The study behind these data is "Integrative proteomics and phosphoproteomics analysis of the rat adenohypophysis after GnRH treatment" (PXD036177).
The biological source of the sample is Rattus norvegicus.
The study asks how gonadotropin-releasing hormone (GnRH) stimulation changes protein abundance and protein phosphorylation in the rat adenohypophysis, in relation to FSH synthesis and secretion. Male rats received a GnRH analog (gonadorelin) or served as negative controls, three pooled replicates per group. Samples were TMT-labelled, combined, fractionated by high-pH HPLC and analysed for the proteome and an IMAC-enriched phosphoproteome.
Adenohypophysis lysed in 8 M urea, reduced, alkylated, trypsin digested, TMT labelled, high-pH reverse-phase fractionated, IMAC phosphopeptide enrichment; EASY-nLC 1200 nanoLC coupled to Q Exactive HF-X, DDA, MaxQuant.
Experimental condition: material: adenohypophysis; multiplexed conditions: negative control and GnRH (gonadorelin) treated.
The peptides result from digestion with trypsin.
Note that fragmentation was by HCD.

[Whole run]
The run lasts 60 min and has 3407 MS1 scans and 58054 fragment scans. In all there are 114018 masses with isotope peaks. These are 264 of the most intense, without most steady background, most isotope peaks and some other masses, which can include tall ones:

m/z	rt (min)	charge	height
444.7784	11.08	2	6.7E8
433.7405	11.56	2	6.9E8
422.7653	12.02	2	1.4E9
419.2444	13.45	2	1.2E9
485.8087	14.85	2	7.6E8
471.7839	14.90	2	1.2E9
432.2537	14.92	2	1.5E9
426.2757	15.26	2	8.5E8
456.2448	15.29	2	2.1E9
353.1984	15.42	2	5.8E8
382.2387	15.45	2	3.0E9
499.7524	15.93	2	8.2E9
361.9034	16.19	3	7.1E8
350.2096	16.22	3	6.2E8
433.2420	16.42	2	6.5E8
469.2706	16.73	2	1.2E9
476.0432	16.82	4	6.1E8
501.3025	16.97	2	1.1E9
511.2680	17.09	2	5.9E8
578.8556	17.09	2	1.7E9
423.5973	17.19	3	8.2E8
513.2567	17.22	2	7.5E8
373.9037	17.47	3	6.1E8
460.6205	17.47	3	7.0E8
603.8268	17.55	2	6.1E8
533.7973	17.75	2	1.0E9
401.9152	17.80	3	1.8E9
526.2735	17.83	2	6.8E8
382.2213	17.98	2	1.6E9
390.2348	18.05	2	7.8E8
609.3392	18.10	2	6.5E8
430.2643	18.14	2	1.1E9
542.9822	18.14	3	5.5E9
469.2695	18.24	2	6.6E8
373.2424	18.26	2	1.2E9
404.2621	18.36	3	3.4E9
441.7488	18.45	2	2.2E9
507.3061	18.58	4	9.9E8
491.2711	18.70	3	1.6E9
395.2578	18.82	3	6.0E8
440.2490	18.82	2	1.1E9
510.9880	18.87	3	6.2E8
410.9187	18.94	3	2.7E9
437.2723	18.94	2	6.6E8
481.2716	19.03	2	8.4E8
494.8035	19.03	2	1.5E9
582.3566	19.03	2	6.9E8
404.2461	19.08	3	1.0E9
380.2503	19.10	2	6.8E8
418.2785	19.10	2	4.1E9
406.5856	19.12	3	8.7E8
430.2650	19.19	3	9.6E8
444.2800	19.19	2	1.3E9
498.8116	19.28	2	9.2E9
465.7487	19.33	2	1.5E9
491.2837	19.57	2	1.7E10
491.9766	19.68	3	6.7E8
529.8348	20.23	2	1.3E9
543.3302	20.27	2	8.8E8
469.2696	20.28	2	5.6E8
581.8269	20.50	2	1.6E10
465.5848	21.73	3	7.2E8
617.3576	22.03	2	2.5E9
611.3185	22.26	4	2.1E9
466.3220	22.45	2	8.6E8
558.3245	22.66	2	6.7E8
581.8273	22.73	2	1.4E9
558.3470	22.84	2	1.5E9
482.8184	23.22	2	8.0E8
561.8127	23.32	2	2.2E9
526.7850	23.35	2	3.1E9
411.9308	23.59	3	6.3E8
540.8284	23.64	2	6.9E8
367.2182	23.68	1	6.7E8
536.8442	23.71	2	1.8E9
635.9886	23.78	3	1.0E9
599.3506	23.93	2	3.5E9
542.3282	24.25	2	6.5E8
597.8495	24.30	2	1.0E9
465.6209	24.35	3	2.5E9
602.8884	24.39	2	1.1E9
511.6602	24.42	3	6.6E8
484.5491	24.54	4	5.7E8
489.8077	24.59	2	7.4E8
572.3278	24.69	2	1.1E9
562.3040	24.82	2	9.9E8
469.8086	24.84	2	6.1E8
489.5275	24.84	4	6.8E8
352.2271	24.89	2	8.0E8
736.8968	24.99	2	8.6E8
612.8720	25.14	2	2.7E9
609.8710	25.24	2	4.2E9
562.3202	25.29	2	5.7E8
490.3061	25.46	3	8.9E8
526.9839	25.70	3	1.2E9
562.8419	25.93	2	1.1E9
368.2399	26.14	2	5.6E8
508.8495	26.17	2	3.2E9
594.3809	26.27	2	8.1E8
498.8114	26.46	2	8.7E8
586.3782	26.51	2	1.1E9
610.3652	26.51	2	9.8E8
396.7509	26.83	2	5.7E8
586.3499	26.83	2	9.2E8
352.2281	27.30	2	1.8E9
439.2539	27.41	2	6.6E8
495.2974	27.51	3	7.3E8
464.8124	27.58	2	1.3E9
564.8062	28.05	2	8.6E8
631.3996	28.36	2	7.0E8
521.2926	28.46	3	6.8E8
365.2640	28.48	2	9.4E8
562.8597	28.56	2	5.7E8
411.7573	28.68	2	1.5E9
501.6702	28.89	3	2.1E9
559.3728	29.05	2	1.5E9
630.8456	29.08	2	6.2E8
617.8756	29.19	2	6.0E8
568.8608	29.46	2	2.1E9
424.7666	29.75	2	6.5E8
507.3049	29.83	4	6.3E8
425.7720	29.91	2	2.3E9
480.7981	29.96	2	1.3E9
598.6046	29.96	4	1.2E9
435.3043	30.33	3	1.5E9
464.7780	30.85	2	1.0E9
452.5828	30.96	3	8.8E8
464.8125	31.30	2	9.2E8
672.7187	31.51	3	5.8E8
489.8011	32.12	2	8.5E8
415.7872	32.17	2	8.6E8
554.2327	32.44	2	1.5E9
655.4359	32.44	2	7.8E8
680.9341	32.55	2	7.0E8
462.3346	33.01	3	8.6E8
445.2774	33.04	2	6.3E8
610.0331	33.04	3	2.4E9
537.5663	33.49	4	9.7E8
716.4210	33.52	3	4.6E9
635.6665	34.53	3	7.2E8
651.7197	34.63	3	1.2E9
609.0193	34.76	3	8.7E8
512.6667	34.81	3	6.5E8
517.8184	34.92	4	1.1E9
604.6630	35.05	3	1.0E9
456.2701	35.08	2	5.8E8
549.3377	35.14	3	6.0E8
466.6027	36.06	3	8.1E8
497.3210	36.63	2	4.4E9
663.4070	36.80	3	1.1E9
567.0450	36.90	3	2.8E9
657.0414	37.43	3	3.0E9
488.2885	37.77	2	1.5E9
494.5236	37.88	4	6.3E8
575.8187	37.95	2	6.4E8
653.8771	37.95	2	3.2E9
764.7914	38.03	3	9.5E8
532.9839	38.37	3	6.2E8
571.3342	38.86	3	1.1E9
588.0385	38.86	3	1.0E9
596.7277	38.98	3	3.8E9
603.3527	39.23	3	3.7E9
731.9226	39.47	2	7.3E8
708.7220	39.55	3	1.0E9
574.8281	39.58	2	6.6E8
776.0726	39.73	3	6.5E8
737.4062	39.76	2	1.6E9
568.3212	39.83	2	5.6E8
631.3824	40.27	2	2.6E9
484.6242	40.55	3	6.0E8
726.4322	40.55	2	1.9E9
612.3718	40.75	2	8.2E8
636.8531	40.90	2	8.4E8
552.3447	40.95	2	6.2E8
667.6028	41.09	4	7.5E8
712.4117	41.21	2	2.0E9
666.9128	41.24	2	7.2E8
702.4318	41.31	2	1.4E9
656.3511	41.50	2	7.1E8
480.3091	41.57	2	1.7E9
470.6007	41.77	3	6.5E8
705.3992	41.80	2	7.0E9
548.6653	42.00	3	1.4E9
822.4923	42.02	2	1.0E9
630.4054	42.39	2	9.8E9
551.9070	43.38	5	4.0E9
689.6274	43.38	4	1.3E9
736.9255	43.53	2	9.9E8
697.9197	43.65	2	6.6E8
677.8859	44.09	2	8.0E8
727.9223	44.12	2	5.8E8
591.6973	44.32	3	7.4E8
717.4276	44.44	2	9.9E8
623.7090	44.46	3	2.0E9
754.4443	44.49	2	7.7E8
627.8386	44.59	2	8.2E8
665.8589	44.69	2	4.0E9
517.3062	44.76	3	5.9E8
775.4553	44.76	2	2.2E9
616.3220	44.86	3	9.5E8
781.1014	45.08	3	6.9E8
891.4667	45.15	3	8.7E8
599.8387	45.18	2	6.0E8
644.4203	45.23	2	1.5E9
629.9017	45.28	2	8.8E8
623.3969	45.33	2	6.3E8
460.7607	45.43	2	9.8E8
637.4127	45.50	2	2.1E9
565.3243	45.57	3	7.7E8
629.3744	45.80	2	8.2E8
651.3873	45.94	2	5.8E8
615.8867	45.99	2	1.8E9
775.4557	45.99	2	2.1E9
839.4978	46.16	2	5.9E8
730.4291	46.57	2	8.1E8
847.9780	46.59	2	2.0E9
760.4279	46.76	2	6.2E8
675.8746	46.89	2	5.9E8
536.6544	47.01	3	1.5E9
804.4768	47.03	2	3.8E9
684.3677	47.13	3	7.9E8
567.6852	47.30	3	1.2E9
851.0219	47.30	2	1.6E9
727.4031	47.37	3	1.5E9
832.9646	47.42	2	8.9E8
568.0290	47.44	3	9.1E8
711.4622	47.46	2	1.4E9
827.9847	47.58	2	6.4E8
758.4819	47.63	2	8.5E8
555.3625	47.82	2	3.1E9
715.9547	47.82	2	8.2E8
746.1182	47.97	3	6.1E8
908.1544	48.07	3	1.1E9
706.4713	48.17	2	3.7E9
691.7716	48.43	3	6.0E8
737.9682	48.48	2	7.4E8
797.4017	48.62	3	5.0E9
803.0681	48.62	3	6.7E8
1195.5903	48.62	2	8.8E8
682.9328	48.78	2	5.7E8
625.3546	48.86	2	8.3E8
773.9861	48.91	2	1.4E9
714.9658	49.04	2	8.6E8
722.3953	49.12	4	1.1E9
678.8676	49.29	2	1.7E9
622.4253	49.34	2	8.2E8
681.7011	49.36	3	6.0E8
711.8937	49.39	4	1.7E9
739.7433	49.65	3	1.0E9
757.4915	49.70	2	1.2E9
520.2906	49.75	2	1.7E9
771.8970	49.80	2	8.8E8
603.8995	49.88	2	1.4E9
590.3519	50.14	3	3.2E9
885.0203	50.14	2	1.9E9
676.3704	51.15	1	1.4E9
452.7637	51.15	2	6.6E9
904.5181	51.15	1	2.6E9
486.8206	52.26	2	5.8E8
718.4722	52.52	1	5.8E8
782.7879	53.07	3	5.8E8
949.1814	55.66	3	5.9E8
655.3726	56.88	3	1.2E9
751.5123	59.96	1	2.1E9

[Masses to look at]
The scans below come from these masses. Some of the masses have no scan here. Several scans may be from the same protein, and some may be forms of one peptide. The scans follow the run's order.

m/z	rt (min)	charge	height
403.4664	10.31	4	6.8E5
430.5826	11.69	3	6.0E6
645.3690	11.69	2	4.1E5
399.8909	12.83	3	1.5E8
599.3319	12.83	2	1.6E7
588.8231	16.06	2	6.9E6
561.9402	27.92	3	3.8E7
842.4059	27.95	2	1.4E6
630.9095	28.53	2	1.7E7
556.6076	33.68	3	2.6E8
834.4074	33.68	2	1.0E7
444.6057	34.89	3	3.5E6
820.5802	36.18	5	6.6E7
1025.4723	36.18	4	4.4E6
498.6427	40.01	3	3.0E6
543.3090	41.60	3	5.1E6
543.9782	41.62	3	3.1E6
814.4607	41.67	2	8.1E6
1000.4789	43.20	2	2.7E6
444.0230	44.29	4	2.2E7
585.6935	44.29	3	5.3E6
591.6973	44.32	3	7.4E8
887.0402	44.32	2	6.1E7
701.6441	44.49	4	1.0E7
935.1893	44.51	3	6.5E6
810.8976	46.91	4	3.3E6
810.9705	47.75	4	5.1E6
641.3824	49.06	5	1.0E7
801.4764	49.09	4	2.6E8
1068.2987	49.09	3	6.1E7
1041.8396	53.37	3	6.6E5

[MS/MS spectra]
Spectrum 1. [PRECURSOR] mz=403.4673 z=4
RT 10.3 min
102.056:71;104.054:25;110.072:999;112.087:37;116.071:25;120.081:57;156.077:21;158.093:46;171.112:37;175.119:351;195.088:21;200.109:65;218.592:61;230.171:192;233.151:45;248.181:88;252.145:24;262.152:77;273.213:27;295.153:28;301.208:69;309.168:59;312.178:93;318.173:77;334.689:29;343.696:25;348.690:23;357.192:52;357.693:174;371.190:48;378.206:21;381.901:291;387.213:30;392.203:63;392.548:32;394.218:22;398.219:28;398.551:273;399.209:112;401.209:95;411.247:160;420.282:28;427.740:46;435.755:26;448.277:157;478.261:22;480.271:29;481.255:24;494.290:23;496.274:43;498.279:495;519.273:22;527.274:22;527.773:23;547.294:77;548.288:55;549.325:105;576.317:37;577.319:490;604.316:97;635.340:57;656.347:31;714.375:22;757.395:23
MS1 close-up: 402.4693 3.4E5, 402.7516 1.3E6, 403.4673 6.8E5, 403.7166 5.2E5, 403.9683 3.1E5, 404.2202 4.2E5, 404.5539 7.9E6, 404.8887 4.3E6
Marked peaks: 110.072 = immonium H, 498.279 = y(4), 175.119 = y(1), 230.171 = cleaved tag, 399.209 = y(3), 604.316 = b(4), 262.152 = y(2), 547.294 = b(3), 200.109 = y(3)^2+, 548.288 = b(9)-18^2+, 371.190 = b(5)^2+, 158.093 = y(1)-17, 112.087 = immonium R-17, 576.317 = a(4), 656.347 = y(6), 480.271 = y(4)-18, 481.255 = y(4)-17, 757.395 = y(7), 478.261 = b(7)^2+, 195.088 = internal-GH
Interpretation: (tmt)-TTDGHLTGTVHSR [99%]
Protein: N-acyl-aromatic-L-amino acid amidohydrolase (carboxylate-forming) (Acy3, Q5M876)

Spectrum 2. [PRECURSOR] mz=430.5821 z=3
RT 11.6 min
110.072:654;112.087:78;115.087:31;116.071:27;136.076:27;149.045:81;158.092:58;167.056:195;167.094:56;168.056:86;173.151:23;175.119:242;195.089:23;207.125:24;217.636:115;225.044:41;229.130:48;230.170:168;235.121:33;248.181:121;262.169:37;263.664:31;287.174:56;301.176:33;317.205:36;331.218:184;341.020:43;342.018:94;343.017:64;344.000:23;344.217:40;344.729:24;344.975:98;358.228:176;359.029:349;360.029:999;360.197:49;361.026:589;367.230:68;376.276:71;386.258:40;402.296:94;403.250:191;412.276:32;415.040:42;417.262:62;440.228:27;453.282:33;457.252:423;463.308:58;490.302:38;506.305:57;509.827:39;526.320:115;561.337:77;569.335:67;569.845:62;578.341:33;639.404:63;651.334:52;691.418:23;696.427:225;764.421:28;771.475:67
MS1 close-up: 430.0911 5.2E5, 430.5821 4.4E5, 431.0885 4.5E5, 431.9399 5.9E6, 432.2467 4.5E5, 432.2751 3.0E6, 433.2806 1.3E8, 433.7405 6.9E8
Marked peaks: 110.072 = immonium H, 457.252 = y(4), 175.119 = y(1), 696.427 = b(5), 358.228 = b(1), 230.170 = cleaved tag, 526.320 = b(3), 112.087 = immonium R-17, 639.404 = b(4), 158.092 = y(1)-17, 651.334 = y(6), 360.197 = y(3), 229.130 = y(4)^2+, 764.421 = y(7), 440.228 = y(4)-17
Interpretation: (tmt)-QPALGHPGQR [99%]
Protein: Tight junction protein ZO-1 (Tjp1, A0A0G2K2P5)

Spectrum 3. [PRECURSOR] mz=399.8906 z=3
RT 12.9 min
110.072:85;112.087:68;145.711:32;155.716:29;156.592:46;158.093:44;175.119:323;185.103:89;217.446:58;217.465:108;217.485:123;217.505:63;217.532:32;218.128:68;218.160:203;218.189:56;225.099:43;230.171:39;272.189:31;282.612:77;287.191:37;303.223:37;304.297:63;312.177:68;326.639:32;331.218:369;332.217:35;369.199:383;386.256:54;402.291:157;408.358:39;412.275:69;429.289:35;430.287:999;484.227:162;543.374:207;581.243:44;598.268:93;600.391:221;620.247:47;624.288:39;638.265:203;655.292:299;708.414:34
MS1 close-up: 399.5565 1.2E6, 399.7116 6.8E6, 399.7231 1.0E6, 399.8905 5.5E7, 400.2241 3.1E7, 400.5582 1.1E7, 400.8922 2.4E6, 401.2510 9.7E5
Marked peaks: 430.287 = b(2), 369.199 = y(3), 331.218 = b(1), 175.119 = y(1), 655.292 = y(6), 600.391 = b(4), 543.374 = b(3), 638.265 = y(6)-17, 484.227 = y(4), 402.291 = a(2), 598.268 = y(5), 185.103 = y(3)^2+, 110.072 = immonium H, 412.275 = b(2)-18, 312.177 = y(2), 112.087 = immonium R-17, 156.592 = y(2)^2+, 581.243 = y(5)-17, 158.093 = y(1)-17, 230.171 = cleaved tag, 303.223 = a(1)
Interpretation: (tmt)-TVLGNDGHR [99%]
Protein: Fibrinogen alpha chain (Fga, P06399)

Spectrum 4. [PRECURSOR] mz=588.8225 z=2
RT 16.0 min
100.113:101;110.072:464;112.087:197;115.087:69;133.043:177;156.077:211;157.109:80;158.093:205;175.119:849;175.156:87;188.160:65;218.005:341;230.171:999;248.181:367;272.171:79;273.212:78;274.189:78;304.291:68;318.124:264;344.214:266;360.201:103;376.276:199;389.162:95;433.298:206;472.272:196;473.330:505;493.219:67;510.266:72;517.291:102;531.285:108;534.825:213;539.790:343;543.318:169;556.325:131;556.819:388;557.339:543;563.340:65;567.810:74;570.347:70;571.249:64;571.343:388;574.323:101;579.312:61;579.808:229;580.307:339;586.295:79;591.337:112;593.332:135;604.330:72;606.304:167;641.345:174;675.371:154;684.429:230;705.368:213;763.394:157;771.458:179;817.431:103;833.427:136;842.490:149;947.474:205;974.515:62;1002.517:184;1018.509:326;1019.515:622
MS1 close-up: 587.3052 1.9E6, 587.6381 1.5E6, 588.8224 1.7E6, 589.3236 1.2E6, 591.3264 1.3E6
Marked peaks: 230.171 = cleaved tag, 175.119 = y(1), 571.343 = b(3), 580.307 = precursor-17^2+, 344.214 = b(1), 318.124 = y(2)-17, 684.429 = b(4), 579.808 = precursor-18^2+, 705.368 = y(6), 158.093 = y(1)-17, 112.087 = immonium R-17, 472.272 = b(2), 1002.517 = b(7), 771.458 = b(5), 133.043 = immonium C(cam), 606.304 = y(5), 842.490 = b(6), 833.427 = y(7), 389.162 = y(3)-17, 157.109 = y(1)-18, 493.219 = y(4)
Interpretation: (tmt)-NQVISAC(cam)R [99%]
Protein: BBSome complex member BBS2 (Bbs2, Q99MH9)

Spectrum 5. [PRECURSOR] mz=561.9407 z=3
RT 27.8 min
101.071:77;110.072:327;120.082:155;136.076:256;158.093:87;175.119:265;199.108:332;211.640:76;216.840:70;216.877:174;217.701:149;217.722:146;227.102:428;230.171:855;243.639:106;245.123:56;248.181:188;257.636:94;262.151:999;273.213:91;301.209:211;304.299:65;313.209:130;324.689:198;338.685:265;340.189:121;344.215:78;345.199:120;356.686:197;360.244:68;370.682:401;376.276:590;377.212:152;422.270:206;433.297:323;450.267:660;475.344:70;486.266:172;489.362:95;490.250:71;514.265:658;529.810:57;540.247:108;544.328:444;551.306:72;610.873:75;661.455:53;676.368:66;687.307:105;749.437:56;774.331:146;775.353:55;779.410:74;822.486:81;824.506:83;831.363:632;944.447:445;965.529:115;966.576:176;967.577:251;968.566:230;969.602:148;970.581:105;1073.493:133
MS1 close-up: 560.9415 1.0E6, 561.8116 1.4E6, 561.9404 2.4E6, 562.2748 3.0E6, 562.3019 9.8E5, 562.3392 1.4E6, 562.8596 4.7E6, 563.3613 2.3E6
Marked peaks: 262.151 = y(2), 230.171 = cleaved tag, 450.267 = b(2)-64, 514.265 = b(2), 831.363 = y(7), 944.447 = y(8), 370.682 = b(4)^2+, 110.072 = immonium H, 175.119 = y(1), 136.076 = immonium Y, 486.266 = a(2), 120.082 = immonium F, 1073.493 = y(9), 340.189 = internal-PEL, 540.247 = y(4), 687.307 = y(5), 257.636 = b(2)^2+, 158.093 = y(1)-17, 490.250 = b(7)-18^2+, 245.123 = y(2)-17
Interpretation: (tmt)-M(ox)HPELGSFYDSR [99%]
Protein: Fibrinogen alpha chain (Fga, P06399)

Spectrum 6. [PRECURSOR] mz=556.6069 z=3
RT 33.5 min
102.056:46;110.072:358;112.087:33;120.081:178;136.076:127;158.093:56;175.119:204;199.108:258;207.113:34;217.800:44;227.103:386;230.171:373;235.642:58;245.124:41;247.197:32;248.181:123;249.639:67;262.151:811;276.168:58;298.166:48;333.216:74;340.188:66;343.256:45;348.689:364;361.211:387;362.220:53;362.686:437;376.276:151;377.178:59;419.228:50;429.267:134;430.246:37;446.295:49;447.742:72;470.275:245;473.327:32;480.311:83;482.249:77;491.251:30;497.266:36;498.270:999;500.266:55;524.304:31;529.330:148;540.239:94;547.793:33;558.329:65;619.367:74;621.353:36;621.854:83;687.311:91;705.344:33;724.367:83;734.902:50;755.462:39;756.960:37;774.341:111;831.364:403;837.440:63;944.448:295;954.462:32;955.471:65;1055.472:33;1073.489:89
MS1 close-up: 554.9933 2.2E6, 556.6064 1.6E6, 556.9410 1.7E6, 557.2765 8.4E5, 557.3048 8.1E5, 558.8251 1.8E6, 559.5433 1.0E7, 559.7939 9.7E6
Compared with scan 5, the neutral mass is about 16.00 Da lighter. Shared peaks include scan 5's y(1), y(2), y(4), y(5), y(7), y(8) and y(9). Moved by the same mass, divided by the ion's charge: that scan's b(2) to 498.270, b(2)^2+ to 249.639, b(4)^2+ to 362.686.
Marked peaks: 498.270 = b(2), 262.151 = y(2), 362.686 = b(4)^2+, 831.364 = y(7), 361.211 = b(1), 227.103 = internal-PE, 230.171 = cleaved tag, 110.072 = immonium H, 944.448 = y(8), 199.108 = internal-PE-28, 470.275 = a(2), 175.119 = y(1), 120.081 = immonium F, 136.076 = immonium Y, 774.341 = y(6), 540.239 = y(4), 687.311 = y(5), 1073.489 = y(9), 724.367 = b(4), 482.249 = b(7)-18^2+, 333.216 = a(1), 447.742 = b(6)^2+, 249.639 = b(2)^2+, 340.188 = internal-PEL, 377.178 = y(3), 158.093 = y(1)-17, 419.228 = b(5)^2+, 298.166 = b(3)^2+, 102.056 = immonium E, 245.124 = y(2)-17, 1055.472 = y(9)-18, 112.087 = immonium R-17, 491.251 = b(7)^2+
Interpretation: (tmt)-MHPELGSFYDSR [99%]
Protein: Fibrinogen alpha chain (Fga, P06399)

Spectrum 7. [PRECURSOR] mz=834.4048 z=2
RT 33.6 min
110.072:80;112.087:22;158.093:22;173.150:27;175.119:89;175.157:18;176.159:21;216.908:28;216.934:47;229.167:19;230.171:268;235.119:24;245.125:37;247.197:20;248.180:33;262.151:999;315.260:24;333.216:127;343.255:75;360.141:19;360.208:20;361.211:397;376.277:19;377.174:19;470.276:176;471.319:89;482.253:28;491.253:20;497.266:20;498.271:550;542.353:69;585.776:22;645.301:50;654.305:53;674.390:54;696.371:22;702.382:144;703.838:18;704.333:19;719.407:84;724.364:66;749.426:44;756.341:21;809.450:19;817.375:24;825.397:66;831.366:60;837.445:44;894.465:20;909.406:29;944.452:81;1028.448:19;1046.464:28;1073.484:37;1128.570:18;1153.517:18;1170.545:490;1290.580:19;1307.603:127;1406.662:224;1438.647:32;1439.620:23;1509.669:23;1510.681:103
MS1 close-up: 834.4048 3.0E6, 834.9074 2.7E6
Same neutral mass as scan 6, in a different charge state and at about the same time. Shared peaks include scan 6's b(4), b(7)^2+, y(1), y(2), y(3), y(7), y(8) and y(9).
Marked peaks: 262.151 = y(2), 498.271 = b(2), 1170.545 = y(10), 361.211 = b(1), 230.171 = cleaved tag, 1406.662 = b(10), 470.276 = a(2), 1307.603 = y(11), 333.216 = a(1), 175.119 = y(1), 944.452 = y(8), 110.072 = immonium H, 724.364 = b(4), 825.397 = precursor-18^2+, 831.366 = y(7), 654.305 = y(11)^2+, 645.301 = y(11)-18^2+, 837.445 = b(5), 1073.484 = y(9), 245.125 = y(2)-17, 482.253 = b(7)-18^2+, 235.119 = internal-HP, 158.093 = y(1)-17, 585.776 = y(10)^2+, 112.087 = immonium R-17, 696.371 = a(4), 756.341 = y(6)-18, 491.253 = b(7)^2+, 894.465 = b(6), 809.450 = a(5), 377.174 = y(3), 704.333 = b(10)^2+ 13C, 1290.580 = y(11)-17, 1128.570 = b(8), 1153.517 = y(10)-17, 703.838 = b(10)^2+
Interpretation: (tmt)-MHPELGSFYDSR [99%]
Protein: Fibrinogen alpha chain (Fga, P06399)

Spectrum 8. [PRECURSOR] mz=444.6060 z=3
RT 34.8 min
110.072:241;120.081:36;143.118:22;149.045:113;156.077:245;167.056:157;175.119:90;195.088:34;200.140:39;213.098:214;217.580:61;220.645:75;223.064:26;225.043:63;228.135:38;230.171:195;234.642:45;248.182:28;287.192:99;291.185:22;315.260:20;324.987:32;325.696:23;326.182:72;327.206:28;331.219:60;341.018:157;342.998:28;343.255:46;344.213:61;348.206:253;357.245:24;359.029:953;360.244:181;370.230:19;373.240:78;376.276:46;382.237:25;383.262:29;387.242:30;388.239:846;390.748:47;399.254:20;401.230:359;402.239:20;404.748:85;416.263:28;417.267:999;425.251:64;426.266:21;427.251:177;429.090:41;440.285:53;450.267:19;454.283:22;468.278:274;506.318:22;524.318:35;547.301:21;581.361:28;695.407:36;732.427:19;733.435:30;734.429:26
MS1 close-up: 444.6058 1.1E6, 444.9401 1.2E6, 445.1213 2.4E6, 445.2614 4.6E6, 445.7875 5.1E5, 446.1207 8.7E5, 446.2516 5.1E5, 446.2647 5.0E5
Marked peaks: 468.278 = b(2), 348.206 = b(4)^2+, 156.077 = y(1), 110.072 = immonium H, 213.098 = y(2), 230.171 = cleaved tag, 404.748 = b(5)^2+, 326.182 = y(3), 425.251 = y(4), 331.219 = b(1), 440.285 = a(2), 234.642 = b(2)^2+, 695.407 = b(4), 524.318 = y(5), 195.088 = y(2)-18, 581.361 = b(3), 454.283 = b(6)^2+, 291.185 = b(3)^2+, 450.267 = b(2)-18
Interpretation: (tmt)-THINIVVIGH [99%]
Protein: Elongation factor 1-alpha 1 (Eef1a1, P62630) (or a close relative)

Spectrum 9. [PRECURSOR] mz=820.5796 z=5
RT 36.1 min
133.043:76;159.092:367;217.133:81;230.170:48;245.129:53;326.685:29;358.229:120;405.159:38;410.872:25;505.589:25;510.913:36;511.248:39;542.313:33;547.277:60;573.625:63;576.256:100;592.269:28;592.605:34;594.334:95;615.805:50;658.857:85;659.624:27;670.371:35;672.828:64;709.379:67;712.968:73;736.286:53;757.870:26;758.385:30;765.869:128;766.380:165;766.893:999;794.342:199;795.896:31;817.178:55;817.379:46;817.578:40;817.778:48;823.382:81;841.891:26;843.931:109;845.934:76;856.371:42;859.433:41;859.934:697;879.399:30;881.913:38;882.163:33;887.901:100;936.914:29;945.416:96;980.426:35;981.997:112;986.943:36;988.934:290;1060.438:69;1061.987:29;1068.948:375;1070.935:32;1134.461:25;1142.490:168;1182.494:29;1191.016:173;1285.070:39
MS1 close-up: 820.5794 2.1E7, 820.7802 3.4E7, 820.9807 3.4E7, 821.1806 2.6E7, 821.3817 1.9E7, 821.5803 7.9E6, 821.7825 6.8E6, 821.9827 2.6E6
Marked peaks: 766.893 = b(9)^2+, 859.934 = b(10)^2+, 1068.948 = y(15)^2+, 159.092 = immonium W, 988.934 = y(14)^2+, 794.342 = y(17)^3+, 1191.016 = y(17)^2+, 1142.490 = y(16)^2+, 765.869 = y(10)^2+, 358.229 = b(1), 981.997 = b(12)^2+, 576.256 = y(5), 887.901 = y(12)^2+, 945.416 = y(13)^2+, 594.334 = b(6)^2+, 658.857 = b(7)^2+, 823.382 = y(11)^2+, 217.133 = internal-PF-28, 133.043 = immonium C(cam), 712.968 = y(15)^3+, 1060.438 = y(15)-17^2+, 709.379 = b(8)^2+, 672.828 = y(9)^2+, 547.277 = y(7)^2+, 817.178 = precursor-17^5+, 245.129 = internal-PF, 736.286 = y(6), 615.805 = y(8)^2+, 230.170 = cleaved tag, 817.778 = precursor-17^5+ 13C3, 817.379 = precursor-17^5+ 13C, 856.371 = y(18)^3+, 817.578 = precursor-17^5+ 13C2, 511.248 = y(10)^3+ 13C, 1285.070 = b(17)^2+, 405.159 = internal-PFC(cam), 510.913 = y(10)^3+, 980.426 = y(14)-17^2+, 670.371 = b(4), 592.605 = y(12)^3+ 13C, 542.313 = b(3), 758.385 = b(9)-17^2+, 879.399 = y(12)-17^2+, 1182.494 = y(17)-17^2+, 592.269 = y(12)^3+, 659.624 = y(14)^3+, 410.872 = y(8)^3+
Interpretation: (tmt)-QPSQC(cam)K(tmt)ETDWPFC(cam)SDEDWNHK(tmt)C(cam)PSGC(cam)R [99%]
Protein: Fibrinogen alpha chain (Fga, P06399)

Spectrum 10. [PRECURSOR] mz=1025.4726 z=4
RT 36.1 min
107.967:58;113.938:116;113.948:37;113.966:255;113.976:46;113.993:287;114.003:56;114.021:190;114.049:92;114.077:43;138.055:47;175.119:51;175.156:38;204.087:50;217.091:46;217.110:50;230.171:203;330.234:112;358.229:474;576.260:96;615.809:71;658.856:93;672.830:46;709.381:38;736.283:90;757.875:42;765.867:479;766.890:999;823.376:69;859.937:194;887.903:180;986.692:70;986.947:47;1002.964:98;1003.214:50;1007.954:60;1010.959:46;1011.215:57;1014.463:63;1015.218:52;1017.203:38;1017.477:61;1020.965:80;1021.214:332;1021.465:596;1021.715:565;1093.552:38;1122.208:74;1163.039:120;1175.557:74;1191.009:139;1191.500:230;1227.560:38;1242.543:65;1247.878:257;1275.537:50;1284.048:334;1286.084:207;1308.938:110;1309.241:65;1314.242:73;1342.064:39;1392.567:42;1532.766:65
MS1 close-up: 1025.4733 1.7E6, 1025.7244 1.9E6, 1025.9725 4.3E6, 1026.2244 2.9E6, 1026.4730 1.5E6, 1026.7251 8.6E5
The same neutral mass as scan 9, at another charge and at about the same time. Shared peaks include that scan's y(5), y(6), y(8)^2+, y(9)^2+, y(10)^2+, y(11)^2+, y(12)^2+ and y(17)^2+.
Marked peaks: 766.890 = b(9)^2+, 1021.465 = precursor-17^4+ 13C, 1021.715 = precursor-17^4+ 13C2, 765.867 = y(10)^2+, 358.229 = b(1), 1284.048 = y(18)^2+, 1021.214 = precursor-17^4+, 1247.878 = y(26)^3+, 230.171 = cleaved tag, 859.937 = b(10)^2+, 887.903 = y(12)^2+, 1191.009 = y(17)^2+, 1163.039 = b(15)^2+, 330.234 = a(1), 1308.938 = b(26)^3+, 576.260 = y(5), 658.856 = b(7)^2+, 736.283 = y(6), 1020.965 = precursor-18^4+, 615.809 = y(8)^2+, 823.376 = y(11)^2+, 1532.766 = b(9), 175.119 = y(1), 1275.537 = y(18)-17^2+, 672.830 = y(9)^2+, 757.875 = b(9)-18^2+, 1227.560 = b(16)^2+, 1093.552 = y(7), 709.381 = b(8)^2+
Interpretation: (tmt)-QPSQC(cam)K(tmt)ETDWPFC(cam)SDEDWNHK(tmt)C(cam)PSGC(cam)R [99%]
Protein: Fibrinogen alpha chain (Fga, P06399)

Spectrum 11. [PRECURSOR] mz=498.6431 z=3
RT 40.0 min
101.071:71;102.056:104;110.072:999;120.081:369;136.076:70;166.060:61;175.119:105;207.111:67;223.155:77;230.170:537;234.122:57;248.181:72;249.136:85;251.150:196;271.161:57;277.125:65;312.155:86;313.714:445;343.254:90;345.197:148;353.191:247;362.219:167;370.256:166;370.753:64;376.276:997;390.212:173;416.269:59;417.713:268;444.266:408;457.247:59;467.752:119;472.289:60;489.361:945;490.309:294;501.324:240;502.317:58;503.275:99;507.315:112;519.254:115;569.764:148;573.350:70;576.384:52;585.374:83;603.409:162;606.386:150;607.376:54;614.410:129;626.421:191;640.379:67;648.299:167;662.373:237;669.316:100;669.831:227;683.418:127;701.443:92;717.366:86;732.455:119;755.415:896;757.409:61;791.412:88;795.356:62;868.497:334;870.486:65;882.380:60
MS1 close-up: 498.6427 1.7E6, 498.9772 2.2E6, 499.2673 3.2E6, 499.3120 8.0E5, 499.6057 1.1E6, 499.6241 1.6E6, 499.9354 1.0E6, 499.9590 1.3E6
Marked peaks: 110.072 = immonium H, 376.276 = y(1), 489.361 = y(2), 755.415 = b(5), 230.170 = cleaved tag, 313.714 = y(3)^2+, 444.266 = b(2), 868.497 = b(6), 251.150 = internal-LH, 626.421 = y(3), 370.256 = y(4)^2+, 345.197 = b(1), 312.155 = internal-PVD, 223.155 = internal-LH-28, 416.269 = a(2)
Interpretation: (tmt)-DVPVDLHLK(tmt) [99%]
Protein: BBSome complex member BBS2 (Bbs2, Q99MH9)

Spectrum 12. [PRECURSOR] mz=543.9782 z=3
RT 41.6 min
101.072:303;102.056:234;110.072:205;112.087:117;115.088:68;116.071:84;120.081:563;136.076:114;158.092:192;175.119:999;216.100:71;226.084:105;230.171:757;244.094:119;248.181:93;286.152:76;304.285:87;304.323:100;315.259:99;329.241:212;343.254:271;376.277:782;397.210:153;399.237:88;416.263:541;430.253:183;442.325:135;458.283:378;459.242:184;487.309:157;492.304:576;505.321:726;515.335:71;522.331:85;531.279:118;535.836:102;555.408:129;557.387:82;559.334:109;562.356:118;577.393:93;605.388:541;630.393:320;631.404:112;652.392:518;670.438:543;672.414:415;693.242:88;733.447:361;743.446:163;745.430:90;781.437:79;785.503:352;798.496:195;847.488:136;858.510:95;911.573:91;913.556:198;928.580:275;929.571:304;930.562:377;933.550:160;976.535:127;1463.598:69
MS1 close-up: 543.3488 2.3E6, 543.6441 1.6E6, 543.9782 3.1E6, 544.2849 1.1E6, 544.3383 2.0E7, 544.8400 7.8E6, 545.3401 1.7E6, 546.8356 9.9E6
Marked peaks: 376.277 = y(1), 230.171 = cleaved tag, 505.321 = y(2), 492.304 = b(2), 120.081 = immonium F, 605.388 = b(3), 652.392 = y(3), 733.447 = b(4), 101.072 = immonium Q, 102.056 = immonium E, 329.241 = b(1), 487.309 = y(2)-18, 847.488 = b(5), 976.535 = b(6), 136.076 = immonium Y, 577.393 = a(3), 781.437 = y(4)
Interpretation: (tmt)-VYLQNEFEK(tmt) as its M+2 isotope [99%]
Protein: peptidylprolyl isomerase (Fkbp14, A6K0V4)

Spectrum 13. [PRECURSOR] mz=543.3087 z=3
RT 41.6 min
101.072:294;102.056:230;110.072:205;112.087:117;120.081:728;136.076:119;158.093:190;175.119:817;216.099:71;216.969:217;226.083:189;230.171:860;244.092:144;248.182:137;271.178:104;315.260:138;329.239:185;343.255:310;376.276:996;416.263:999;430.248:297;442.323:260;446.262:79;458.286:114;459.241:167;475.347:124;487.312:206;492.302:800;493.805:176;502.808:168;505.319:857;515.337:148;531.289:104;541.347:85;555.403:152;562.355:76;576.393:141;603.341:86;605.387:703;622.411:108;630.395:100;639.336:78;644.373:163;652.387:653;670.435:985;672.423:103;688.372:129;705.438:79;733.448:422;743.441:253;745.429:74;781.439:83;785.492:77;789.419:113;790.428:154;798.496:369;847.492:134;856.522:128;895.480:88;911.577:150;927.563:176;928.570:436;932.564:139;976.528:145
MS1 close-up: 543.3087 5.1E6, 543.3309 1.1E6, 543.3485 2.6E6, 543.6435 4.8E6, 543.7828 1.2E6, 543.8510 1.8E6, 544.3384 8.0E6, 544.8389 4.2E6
Marked peaks: 376.276 = y(1), 230.171 = cleaved tag, 505.319 = y(2), 492.302 = b(2), 120.081 = immonium F, 605.387 = b(3), 652.387 = y(3), 733.448 = b(4), 101.072 = immonium Q, 102.056 = immonium E, 487.312 = y(2)-18, 329.239 = b(1), 976.528 = b(6), 847.492 = b(5), 136.076 = immonium Y, 895.480 = y(5)
Interpretation: (tmt)-VYLQNEFEK(tmt) [99%]
Protein: peptidylprolyl isomerase (Fkbp14, A6K0V4)
Likely co-fragmented peptide: (tmt)-LVLDQLR/2 at m/z 543.35, with 175.119 = y(1), 416.263 = y(3), 442.323 = b(2), 531.289 = y(4), 555.403 = b(3), 644.373 = y(5), 670.435 = b(4), 743.441 = y(6), 798.496 = b(5), 911.577 = b(6)

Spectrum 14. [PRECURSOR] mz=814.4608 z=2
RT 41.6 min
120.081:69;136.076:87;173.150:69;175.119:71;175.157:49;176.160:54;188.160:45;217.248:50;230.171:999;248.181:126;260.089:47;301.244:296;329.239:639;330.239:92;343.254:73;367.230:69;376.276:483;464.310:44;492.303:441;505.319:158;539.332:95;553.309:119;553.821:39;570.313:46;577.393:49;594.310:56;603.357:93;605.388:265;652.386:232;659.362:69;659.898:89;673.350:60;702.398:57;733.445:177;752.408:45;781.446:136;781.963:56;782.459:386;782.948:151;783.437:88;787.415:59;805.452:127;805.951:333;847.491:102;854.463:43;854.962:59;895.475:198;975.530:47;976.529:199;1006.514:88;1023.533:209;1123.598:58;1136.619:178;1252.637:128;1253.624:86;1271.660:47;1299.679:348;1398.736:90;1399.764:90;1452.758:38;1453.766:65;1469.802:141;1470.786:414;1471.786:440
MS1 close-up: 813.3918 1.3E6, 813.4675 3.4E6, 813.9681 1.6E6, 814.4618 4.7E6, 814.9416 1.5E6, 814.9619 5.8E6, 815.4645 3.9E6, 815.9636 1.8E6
Same neutral mass as scan 13, in a different charge state and at about the same time. Recurring here: that scan's b(3), b(4), b(5), b(6), y(1), y(2), y(3) and y(5).
Marked peaks: 230.171 = cleaved tag, 329.239 = b(1), 376.276 = y(1), 492.303 = b(2), 1299.679 = y(8), 805.951 = precursor-17^2+, 301.244 = a(1), 605.388 = b(3), 652.386 = y(3), 1023.533 = y(6), 976.529 = b(6), 895.475 = y(5), 1136.619 = y(7), 733.445 = b(4), 505.319 = y(2), 1252.637 = b(8), 805.452 = precursor-18^2+, 847.491 = b(5), 1006.514 = y(6)-17, 136.076 = immonium Y, 120.081 = immonium F, 1123.598 = b(7), 577.393 = a(3), 464.310 = a(2)
Interpretation: (tmt)-VYLQNEFEK(tmt) [99%]
Protein: peptidylprolyl isomerase (Fkbp14, A6K0V4)

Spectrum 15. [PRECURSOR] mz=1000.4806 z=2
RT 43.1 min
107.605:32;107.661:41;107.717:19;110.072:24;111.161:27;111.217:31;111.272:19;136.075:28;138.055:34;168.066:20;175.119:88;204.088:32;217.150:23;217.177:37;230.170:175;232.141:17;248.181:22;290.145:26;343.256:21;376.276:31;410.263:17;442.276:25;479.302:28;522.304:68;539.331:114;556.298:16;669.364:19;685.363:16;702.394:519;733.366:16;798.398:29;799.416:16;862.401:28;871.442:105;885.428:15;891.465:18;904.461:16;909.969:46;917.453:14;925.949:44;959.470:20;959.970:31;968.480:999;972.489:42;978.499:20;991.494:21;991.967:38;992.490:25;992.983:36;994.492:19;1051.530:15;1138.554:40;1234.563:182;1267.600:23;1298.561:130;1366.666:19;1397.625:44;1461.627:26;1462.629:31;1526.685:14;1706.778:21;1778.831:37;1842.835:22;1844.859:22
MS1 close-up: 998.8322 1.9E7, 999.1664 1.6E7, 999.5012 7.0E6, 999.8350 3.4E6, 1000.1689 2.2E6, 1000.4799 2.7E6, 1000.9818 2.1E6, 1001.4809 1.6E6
Marked peaks: 968.480 = precursor-64^2+, 702.394 = y(6), 1234.563 = b(9)-64, 230.170 = cleaved tag, 1298.561 = b(9), 539.331 = y(5), 175.119 = y(1), 522.304 = y(5)-17, 1397.625 = b(10)-64, 1138.554 = y(10), 991.967 = precursor-17^2+, 1462.629 = b(10) 13C, 798.398 = b(5)-64, 862.401 = b(5), 136.075 = immonium Y, 1461.627 = b(10), 442.276 = y(4), 1267.600 = y(11), 1366.666 = y(12), 669.364 = b(4)-64, 232.141 = y(2), 410.263 = b(2)-64, 685.363 = y(6)-17, 904.461 = y(8), 733.366 = b(4), 799.416 = y(7)-18, 1051.530 = y(9), 1526.685 = y(13)
Interpretation: (tmt)-PM(ox)C(cam)VESFSDYPPLGR [90%]; (tmt)-P(ox)MC(cam)VESFSDYPPLGR [10%]
The doubt is over which residue is modified.
Protein: Elongation factor 1-alpha 1 (Eef1a1, P62630)

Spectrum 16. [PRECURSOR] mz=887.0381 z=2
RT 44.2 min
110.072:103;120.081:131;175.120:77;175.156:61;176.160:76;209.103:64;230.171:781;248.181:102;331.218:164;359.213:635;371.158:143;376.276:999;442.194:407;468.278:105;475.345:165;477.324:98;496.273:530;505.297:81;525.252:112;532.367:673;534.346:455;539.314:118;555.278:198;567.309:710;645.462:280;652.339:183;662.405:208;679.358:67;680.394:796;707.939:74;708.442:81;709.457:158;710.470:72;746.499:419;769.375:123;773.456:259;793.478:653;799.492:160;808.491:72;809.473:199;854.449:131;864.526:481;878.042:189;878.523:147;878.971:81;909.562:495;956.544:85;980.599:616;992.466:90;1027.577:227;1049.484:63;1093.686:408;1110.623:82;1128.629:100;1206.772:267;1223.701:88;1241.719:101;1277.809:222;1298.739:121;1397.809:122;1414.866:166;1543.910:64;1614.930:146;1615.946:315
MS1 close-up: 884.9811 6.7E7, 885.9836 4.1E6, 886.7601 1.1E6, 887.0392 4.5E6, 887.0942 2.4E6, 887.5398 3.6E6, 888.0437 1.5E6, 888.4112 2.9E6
Marked peaks: 376.276 = y(1), 680.394 = b(4), 230.171 = cleaved tag, 567.309 = b(3), 532.367 = y(3), 793.478 = b(5), 359.213 = b(1), 980.599 = y(7), 496.273 = b(2), 909.562 = y(6), 864.526 = b(6), 746.499 = y(5), 1093.686 = y(8), 1206.772 = y(9), 1027.577 = b(7), 1277.809 = y(10), 878.042 = precursor-18^2+, 1414.866 = y(11), 475.345 = y(2), 331.218 = a(1), 878.523 = precursor-17^2+, 1397.809 = b(11), 1298.739 = b(10), 539.314 = a(3), 468.278 = a(2), 110.072 = immonium H, 1241.719 = b(9), 1128.629 = b(8), 1223.701 = b(9)-18, 1110.623 = b(8)-18, 708.442 = y(11)^2+ 13C, 707.939 = y(11)^2+, 209.103 = internal-HA
Interpretation: (tmt)-EHALLAYTLGVK(tmt) [99%]
Protein: Elongation factor 1-alpha 1 (Eef1a1, P62630) (or a close relative)

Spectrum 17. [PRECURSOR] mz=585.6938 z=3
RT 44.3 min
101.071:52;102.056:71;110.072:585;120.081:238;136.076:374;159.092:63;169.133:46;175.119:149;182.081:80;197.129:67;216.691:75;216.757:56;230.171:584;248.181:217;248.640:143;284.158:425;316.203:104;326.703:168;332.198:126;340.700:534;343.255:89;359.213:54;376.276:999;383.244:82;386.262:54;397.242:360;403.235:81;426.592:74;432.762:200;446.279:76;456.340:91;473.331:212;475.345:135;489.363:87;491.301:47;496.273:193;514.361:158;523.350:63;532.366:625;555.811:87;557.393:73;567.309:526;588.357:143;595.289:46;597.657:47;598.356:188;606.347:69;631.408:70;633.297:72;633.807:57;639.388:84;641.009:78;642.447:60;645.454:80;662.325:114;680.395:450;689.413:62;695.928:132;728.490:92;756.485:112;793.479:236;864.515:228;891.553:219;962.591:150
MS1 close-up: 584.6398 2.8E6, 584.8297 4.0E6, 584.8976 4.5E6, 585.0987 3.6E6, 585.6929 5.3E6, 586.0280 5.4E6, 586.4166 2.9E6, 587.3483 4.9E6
Compared with scan 16, this peptide measures about 18.00 Da lighter. Recurring here: scan 16's b(2), b(3), b(4), b(5), b(6), y(1), y(2) and y(3). Moved by the same mass: that scan's y(5) to 728.490, y(6) to 891.553, y(7) to 962.591.
Marked peaks: 376.276 = y(1), 532.366 = y(3), 110.072 = immonium H, 230.171 = cleaved tag, 340.700 = b(4)^2+, 567.309 = b(3), 680.395 = b(4), 284.158 = b(3)^2+, 136.076 = immonium Y, 397.242 = b(5)^2+, 793.479 = b(5), 864.515 = b(6), 891.553 = y(6), 432.762 = b(6)^2+, 496.273 = b(2), 962.591 = y(7), 248.640 = b(2)^2+, 475.345 = y(2), 728.490 = y(5), 555.811 = b(8)^2+, 645.454 = y(4), 446.279 = y(6)^2+, 102.056 = immonium E, 197.129 = internal-T(-h2o)L, 359.213 = b(1), 169.133 = internal-T(-h2o)L-28
Interpretation: (tmt)-EHALLAYT(-h2o)LGVK(tmt) [90%]
Protein: Elongation factor 1-alpha 1 (Eef1a1, P62630) (or a close relative)

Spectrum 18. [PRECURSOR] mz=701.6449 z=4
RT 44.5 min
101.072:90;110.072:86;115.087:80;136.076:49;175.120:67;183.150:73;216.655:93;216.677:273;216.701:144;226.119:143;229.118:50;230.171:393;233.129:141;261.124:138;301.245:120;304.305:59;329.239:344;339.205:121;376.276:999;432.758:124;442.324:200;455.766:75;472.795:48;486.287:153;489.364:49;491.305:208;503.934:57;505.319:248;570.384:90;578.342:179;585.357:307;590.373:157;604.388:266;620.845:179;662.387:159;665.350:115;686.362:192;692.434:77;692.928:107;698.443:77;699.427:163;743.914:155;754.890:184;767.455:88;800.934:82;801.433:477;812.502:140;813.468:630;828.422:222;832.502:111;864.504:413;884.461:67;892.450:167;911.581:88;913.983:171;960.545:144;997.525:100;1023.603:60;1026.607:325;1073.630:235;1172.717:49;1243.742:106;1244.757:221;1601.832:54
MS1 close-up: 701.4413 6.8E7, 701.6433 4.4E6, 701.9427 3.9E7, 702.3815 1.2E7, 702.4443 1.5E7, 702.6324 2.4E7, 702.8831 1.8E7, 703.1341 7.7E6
Marked peaks: 376.276 = y(1), 801.433 = b(10)^2+, 864.504 = y(5), 230.171 = cleaved tag, 604.388 = y(3), 505.319 = y(2), 578.342 = b(6)^2+, 913.983 = b(12)^2+, 662.387 = b(8)^2+, 743.914 = b(9)^2+, 432.758 = y(5)^2+, 339.205 = internal-PQL, 101.072 = immonium Q, 767.455 = y(4), 136.076 = immonium Y, 472.795 = b(4)^2+
Interpretation: (tmt)-LDK(tmt)EPNPAYDPQLPYVEK(tmt) [99%]
Protein: Tight junction protein ZO-1 (Tjp1, A0A0G2K2P5)
Likely co-fragmented peptide: (tmt)-VIQEIVDK(tmt)/2 at m/z 701.44, with 442.324 = b(2), 491.305 = y(2), 570.384 = b(3), 590.373 = y(3), 699.427 = b(4), 832.502 = y(5), 911.581 = b(6), 1026.607 = b(7)

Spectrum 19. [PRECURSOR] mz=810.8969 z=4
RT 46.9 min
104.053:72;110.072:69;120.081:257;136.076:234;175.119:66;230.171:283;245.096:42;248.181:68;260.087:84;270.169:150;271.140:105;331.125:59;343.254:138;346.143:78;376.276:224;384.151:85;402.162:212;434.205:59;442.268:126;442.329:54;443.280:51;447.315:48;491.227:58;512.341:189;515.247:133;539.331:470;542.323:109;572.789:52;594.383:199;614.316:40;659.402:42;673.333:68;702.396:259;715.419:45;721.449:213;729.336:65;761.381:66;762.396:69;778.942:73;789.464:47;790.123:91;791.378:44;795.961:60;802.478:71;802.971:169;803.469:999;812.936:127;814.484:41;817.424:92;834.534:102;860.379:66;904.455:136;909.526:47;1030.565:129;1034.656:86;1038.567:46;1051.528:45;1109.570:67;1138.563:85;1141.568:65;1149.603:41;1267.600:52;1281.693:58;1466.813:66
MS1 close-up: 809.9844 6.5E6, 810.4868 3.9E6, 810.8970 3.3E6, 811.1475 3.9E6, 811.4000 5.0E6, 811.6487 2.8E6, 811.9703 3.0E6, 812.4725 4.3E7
Against scan 15, this peptide measures about 1240.61 Da heavier. Recurring here: that scan's y(1), y(5), y(6), y(8), y(9), y(10) and y(11).
Marked peaks: 539.331 = y(5), 230.171 = cleaved tag, 702.396 = y(6), 120.081 = immonium F, 136.076 = immonium Y, 402.162 = b(5), 512.341 = internal-GK(tmt)P, 270.169 = y(5)^2+, 904.455 = y(8), 515.247 = b(6), 817.424 = y(7), 384.151 = b(5)-18, 1138.563 = y(10), 260.087 = b(3), 346.143 = internal-VDM, 104.053 = immonium M, 175.119 = y(1), 860.379 = b(9), 761.381 = y(18)^3+, 1141.568 = y(18)^2+, 729.336 = b(8), 331.125 = b(4), 1267.600 = y(11), 1051.528 = y(9), 614.316 = b(7)
Interpretation: SGDAAIVDMVP(ox)GK(tmt)PMC(cam)VESFSDYPPLGR [70%]; SGDAAIVDMVPGK(tmt)PM(ox)C(cam)VESFSDYPPLGR [25%]
The doubt is over which residue is modified.
Protein: Elongation factor 1-alpha 1 (Eef1a1, P62630)

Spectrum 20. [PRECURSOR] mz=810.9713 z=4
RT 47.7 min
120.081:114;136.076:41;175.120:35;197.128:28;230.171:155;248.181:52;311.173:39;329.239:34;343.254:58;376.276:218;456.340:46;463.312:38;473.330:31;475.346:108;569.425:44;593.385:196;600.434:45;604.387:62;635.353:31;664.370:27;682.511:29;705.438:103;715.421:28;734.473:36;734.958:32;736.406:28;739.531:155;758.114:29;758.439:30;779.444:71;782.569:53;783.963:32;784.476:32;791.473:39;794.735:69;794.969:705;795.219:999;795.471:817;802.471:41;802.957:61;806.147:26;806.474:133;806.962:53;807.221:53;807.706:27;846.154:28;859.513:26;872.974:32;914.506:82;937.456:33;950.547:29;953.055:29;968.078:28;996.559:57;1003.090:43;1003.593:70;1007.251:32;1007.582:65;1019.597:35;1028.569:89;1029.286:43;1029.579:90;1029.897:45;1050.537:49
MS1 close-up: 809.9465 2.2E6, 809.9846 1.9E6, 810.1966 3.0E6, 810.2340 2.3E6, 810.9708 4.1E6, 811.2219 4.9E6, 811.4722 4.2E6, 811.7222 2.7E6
Marked peaks: -
Interpretation: no reliable match

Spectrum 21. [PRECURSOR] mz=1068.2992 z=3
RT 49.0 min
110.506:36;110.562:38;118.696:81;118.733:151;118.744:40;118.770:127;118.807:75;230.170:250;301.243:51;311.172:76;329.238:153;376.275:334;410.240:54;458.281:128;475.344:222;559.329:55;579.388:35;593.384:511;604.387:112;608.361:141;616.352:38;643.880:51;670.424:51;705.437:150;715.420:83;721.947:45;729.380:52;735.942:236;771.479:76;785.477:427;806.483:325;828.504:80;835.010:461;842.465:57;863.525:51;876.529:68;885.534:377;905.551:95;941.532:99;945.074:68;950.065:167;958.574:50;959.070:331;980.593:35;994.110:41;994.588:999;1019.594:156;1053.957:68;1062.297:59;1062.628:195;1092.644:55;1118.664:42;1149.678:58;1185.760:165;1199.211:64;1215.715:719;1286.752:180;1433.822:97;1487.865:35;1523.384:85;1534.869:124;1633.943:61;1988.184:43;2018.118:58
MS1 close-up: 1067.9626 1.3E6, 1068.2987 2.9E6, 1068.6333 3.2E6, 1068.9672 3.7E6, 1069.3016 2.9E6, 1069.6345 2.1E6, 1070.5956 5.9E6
Marked peaks: 994.588 = b(15)^2+, 1215.715 = y(9), 593.384 = b(7)^2+, 835.010 = b(12)^2+, 785.477 = b(11)^2+, 885.534 = b(13)^2+, 376.275 = y(1), 959.070 = b(14)^2+, 806.483 = y(5), 230.170 = cleaved tag, 735.942 = b(10)^2+, 475.344 = y(2), 1062.628 = precursor-17^3+, 1286.752 = y(10), 950.065 = b(14)-18^2+, 1185.760 = b(7), 1019.594 = y(7), 329.238 = b(1), 705.437 = y(4), 608.361 = y(9)^2+, 458.281 = b(2), 1534.869 = y(12), 604.387 = y(3), 1433.822 = y(11), 905.551 = y(6), 715.420 = b(5), 828.504 = b(6), 311.172 = internal-PVN, 876.529 = b(13)-18^2+, 1199.211 = b(19)^2+, 1633.943 = y(13), 1062.297 = precursor-18^3+, 1149.678 = b(18)^2+, 2018.118 = y(17), 1092.644 = b(17)^2+, 559.329 = b(3), 410.240 = internal-PVNV, 301.243 = a(1), 643.880 = y(10)^2+, 670.424 = b(9)^2+, 1988.184 = b(15), 1118.664 = y(8), 616.352 = b(4)
Interpretation: (tmt)-VETGVLK(tmt)PGMVVTFAPVNVTTEVK(tmt) [99%]
Protein: Elongation factor 1-alpha 1 (Eef1a1, P62630)

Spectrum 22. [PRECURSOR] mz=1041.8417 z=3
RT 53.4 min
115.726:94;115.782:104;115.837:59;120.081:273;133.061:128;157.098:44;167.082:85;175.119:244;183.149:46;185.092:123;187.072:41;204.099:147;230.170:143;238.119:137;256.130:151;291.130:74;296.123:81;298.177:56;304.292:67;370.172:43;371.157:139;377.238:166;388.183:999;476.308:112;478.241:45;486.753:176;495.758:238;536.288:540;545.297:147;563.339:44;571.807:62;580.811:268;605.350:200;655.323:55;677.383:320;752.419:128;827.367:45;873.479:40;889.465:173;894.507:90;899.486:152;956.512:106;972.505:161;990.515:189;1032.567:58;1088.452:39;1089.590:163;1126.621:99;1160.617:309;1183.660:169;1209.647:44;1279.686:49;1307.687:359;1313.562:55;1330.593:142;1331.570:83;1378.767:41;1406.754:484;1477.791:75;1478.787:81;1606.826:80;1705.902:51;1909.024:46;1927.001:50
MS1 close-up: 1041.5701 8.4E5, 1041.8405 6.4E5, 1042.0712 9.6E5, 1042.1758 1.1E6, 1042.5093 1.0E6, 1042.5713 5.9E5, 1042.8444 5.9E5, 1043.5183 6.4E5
Marked peaks: 388.183 = y(4), 1406.754 = b(11), 1307.687 = b(10), 677.383 = b(4), 1160.617 = b(9), 120.081 = immonium F, 990.515 = b(7), 889.465 = b(6), 1089.590 = b(8), 972.505 = b(7)-18, 256.130 = internal-PSA, 204.099 = y(2), 230.170 = cleaved tag, 371.157 = y(4)-17, 238.119 = internal-PSA-18, 133.061 = y(1), 185.092 = internal-PS, 167.082 = internal-PS-18, 291.130 = y(3), 298.177 = internal-PIS, 655.323 = internal-PISGWN, 1279.686 = a(10), 157.098 = internal-PS-28, 563.339 = b(3), 370.172 = y(4)-18, 1378.767 = a(11), 187.072 = y(2)-17
Interpretation: (tmt)-IGYNPDTVAFVPISGWNGDNM(ox)LEPSAN [60%]; (tmt)-IGYNPDTVAFVPISGW(ox)NGDNMLEPSAN [25%]
The doubt is over which residue is modified.
Protein: Elongation factor 1-alpha 1 (Eef1a1, P62630)

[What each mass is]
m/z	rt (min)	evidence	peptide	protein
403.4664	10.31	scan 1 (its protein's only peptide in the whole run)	(tmt)-TTDGHLTGTVHSR	Acy3 (rests on one peptide)
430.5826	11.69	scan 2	(tmt)-QPALGHPGQR	Tjp1
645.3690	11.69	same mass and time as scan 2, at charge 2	(tmt)-QPALGHPGQR	Tjp1
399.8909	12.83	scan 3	(tmt)-TVLGNDGHR	Fga
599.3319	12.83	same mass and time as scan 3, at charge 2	(tmt)-TVLGNDGHR	Fga
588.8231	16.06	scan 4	(tmt)-NQVISAC(cam)R	Bbs2
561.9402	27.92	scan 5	(tmt)-M(ox)HPELGSFYDSR	Fga
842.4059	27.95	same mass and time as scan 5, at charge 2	(tmt)-M(ox)HPELGSFYDSR	Fga
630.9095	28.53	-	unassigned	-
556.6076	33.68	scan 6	(tmt)-MHPELGSFYDSR	Fga
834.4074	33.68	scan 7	(tmt)-MHPELGSFYDSR	Fga
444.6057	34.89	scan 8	(tmt)-THINIVVIGH	Eef1a1 (or a close relative)
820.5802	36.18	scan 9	(tmt)-QPSQC(cam)K(tmt)ETDWPFC(cam)SDEDWNHK(tmt)C(cam)PSGC(cam)R	Fga
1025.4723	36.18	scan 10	(tmt)-QPSQC(cam)K(tmt)ETDWPFC(cam)SDEDWNHK(tmt)C(cam)PSGC(cam)R	Fga
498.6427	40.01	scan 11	(tmt)-DVPVDLHLK(tmt)	Bbs2
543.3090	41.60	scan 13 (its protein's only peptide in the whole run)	(tmt)-VYLQNEFEK(tmt)	Fkbp14 (rests on one peptide)
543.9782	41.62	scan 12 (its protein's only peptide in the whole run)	(tmt)-VYLQNEFEK(tmt) as its M+2 isotope	Fkbp14 (rests on one peptide)
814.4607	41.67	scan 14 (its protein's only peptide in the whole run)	(tmt)-VYLQNEFEK(tmt)	Fkbp14 (rests on one peptide)
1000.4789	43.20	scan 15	(tmt)-PM(ox)C(cam)VESFSDYPPLGR (site uncertain)	Eef1a1
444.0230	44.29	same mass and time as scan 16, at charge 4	(tmt)-EHALLAYTLGVK(tmt)	Eef1a1 (or a close relative)
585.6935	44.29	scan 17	(tmt)-EHALLAYT(-h2o)LGVK(tmt)	Eef1a1 (or a close relative)
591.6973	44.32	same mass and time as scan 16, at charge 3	(tmt)-EHALLAYTLGVK(tmt)	Eef1a1 (or a close relative)
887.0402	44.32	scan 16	(tmt)-EHALLAYTLGVK(tmt)	Eef1a1 (or a close relative)
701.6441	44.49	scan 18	(tmt)-LDK(tmt)EPNPAYDPQLPYVEK(tmt)	Tjp1
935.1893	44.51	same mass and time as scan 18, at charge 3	(tmt)-LDK(tmt)EPNPAYDPQLPYVEK(tmt)	Tjp1
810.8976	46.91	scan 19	SGDAAIVDMVP(ox)GK(tmt)PMC(cam)VESFSDYPPLGR (site uncertain)	Eef1a1
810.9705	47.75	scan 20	unassigned	-
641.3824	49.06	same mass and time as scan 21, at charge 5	(tmt)-VETGVLK(tmt)PGMVVTFAPVNVTTEVK(tmt)	Eef1a1
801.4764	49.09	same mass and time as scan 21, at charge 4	(tmt)-VETGVLK(tmt)PGMVVTFAPVNVTTEVK(tmt)	Eef1a1
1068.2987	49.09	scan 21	(tmt)-VETGVLK(tmt)PGMVVTFAPVNVTTEVK(tmt)	Eef1a1
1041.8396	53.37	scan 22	(tmt)-IGYNPDTVAFVPISGWNGDNM(ox)LEPSAN (site uncertain)	Eef1a1

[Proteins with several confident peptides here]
- Scans 2 and 18: 2 peptides of Tight junction protein ZO-1 (Tjp1, A0A0G2K2P5). These scans cover residues 1021-1048 of its 1765 residues.
- Scans 3, 5, 6, 7, 9 and 10: 3 peptides of Fibrinogen alpha chain (Fga, P06399). These scans cover residues 44-70, 411-419 and 456-467 of its 782 residues.
- Scans 4 and 11: 2 peptides of BBSome complex member BBS2 (Bbs2, Q99MH9). These scans cover residues 450-458 and 692-699 of its 721 residues.
- Scans 8, 15, 16, 17, 19, 21 and 22: 6 peptides of Elongation factor 1-alpha 1 (Eef1a1, P62630). These scans cover residues 6-15, 135-146, 181-207, 267-290 and 396-423 of its 462 residues. 2 of the peptides could also come from a close relative.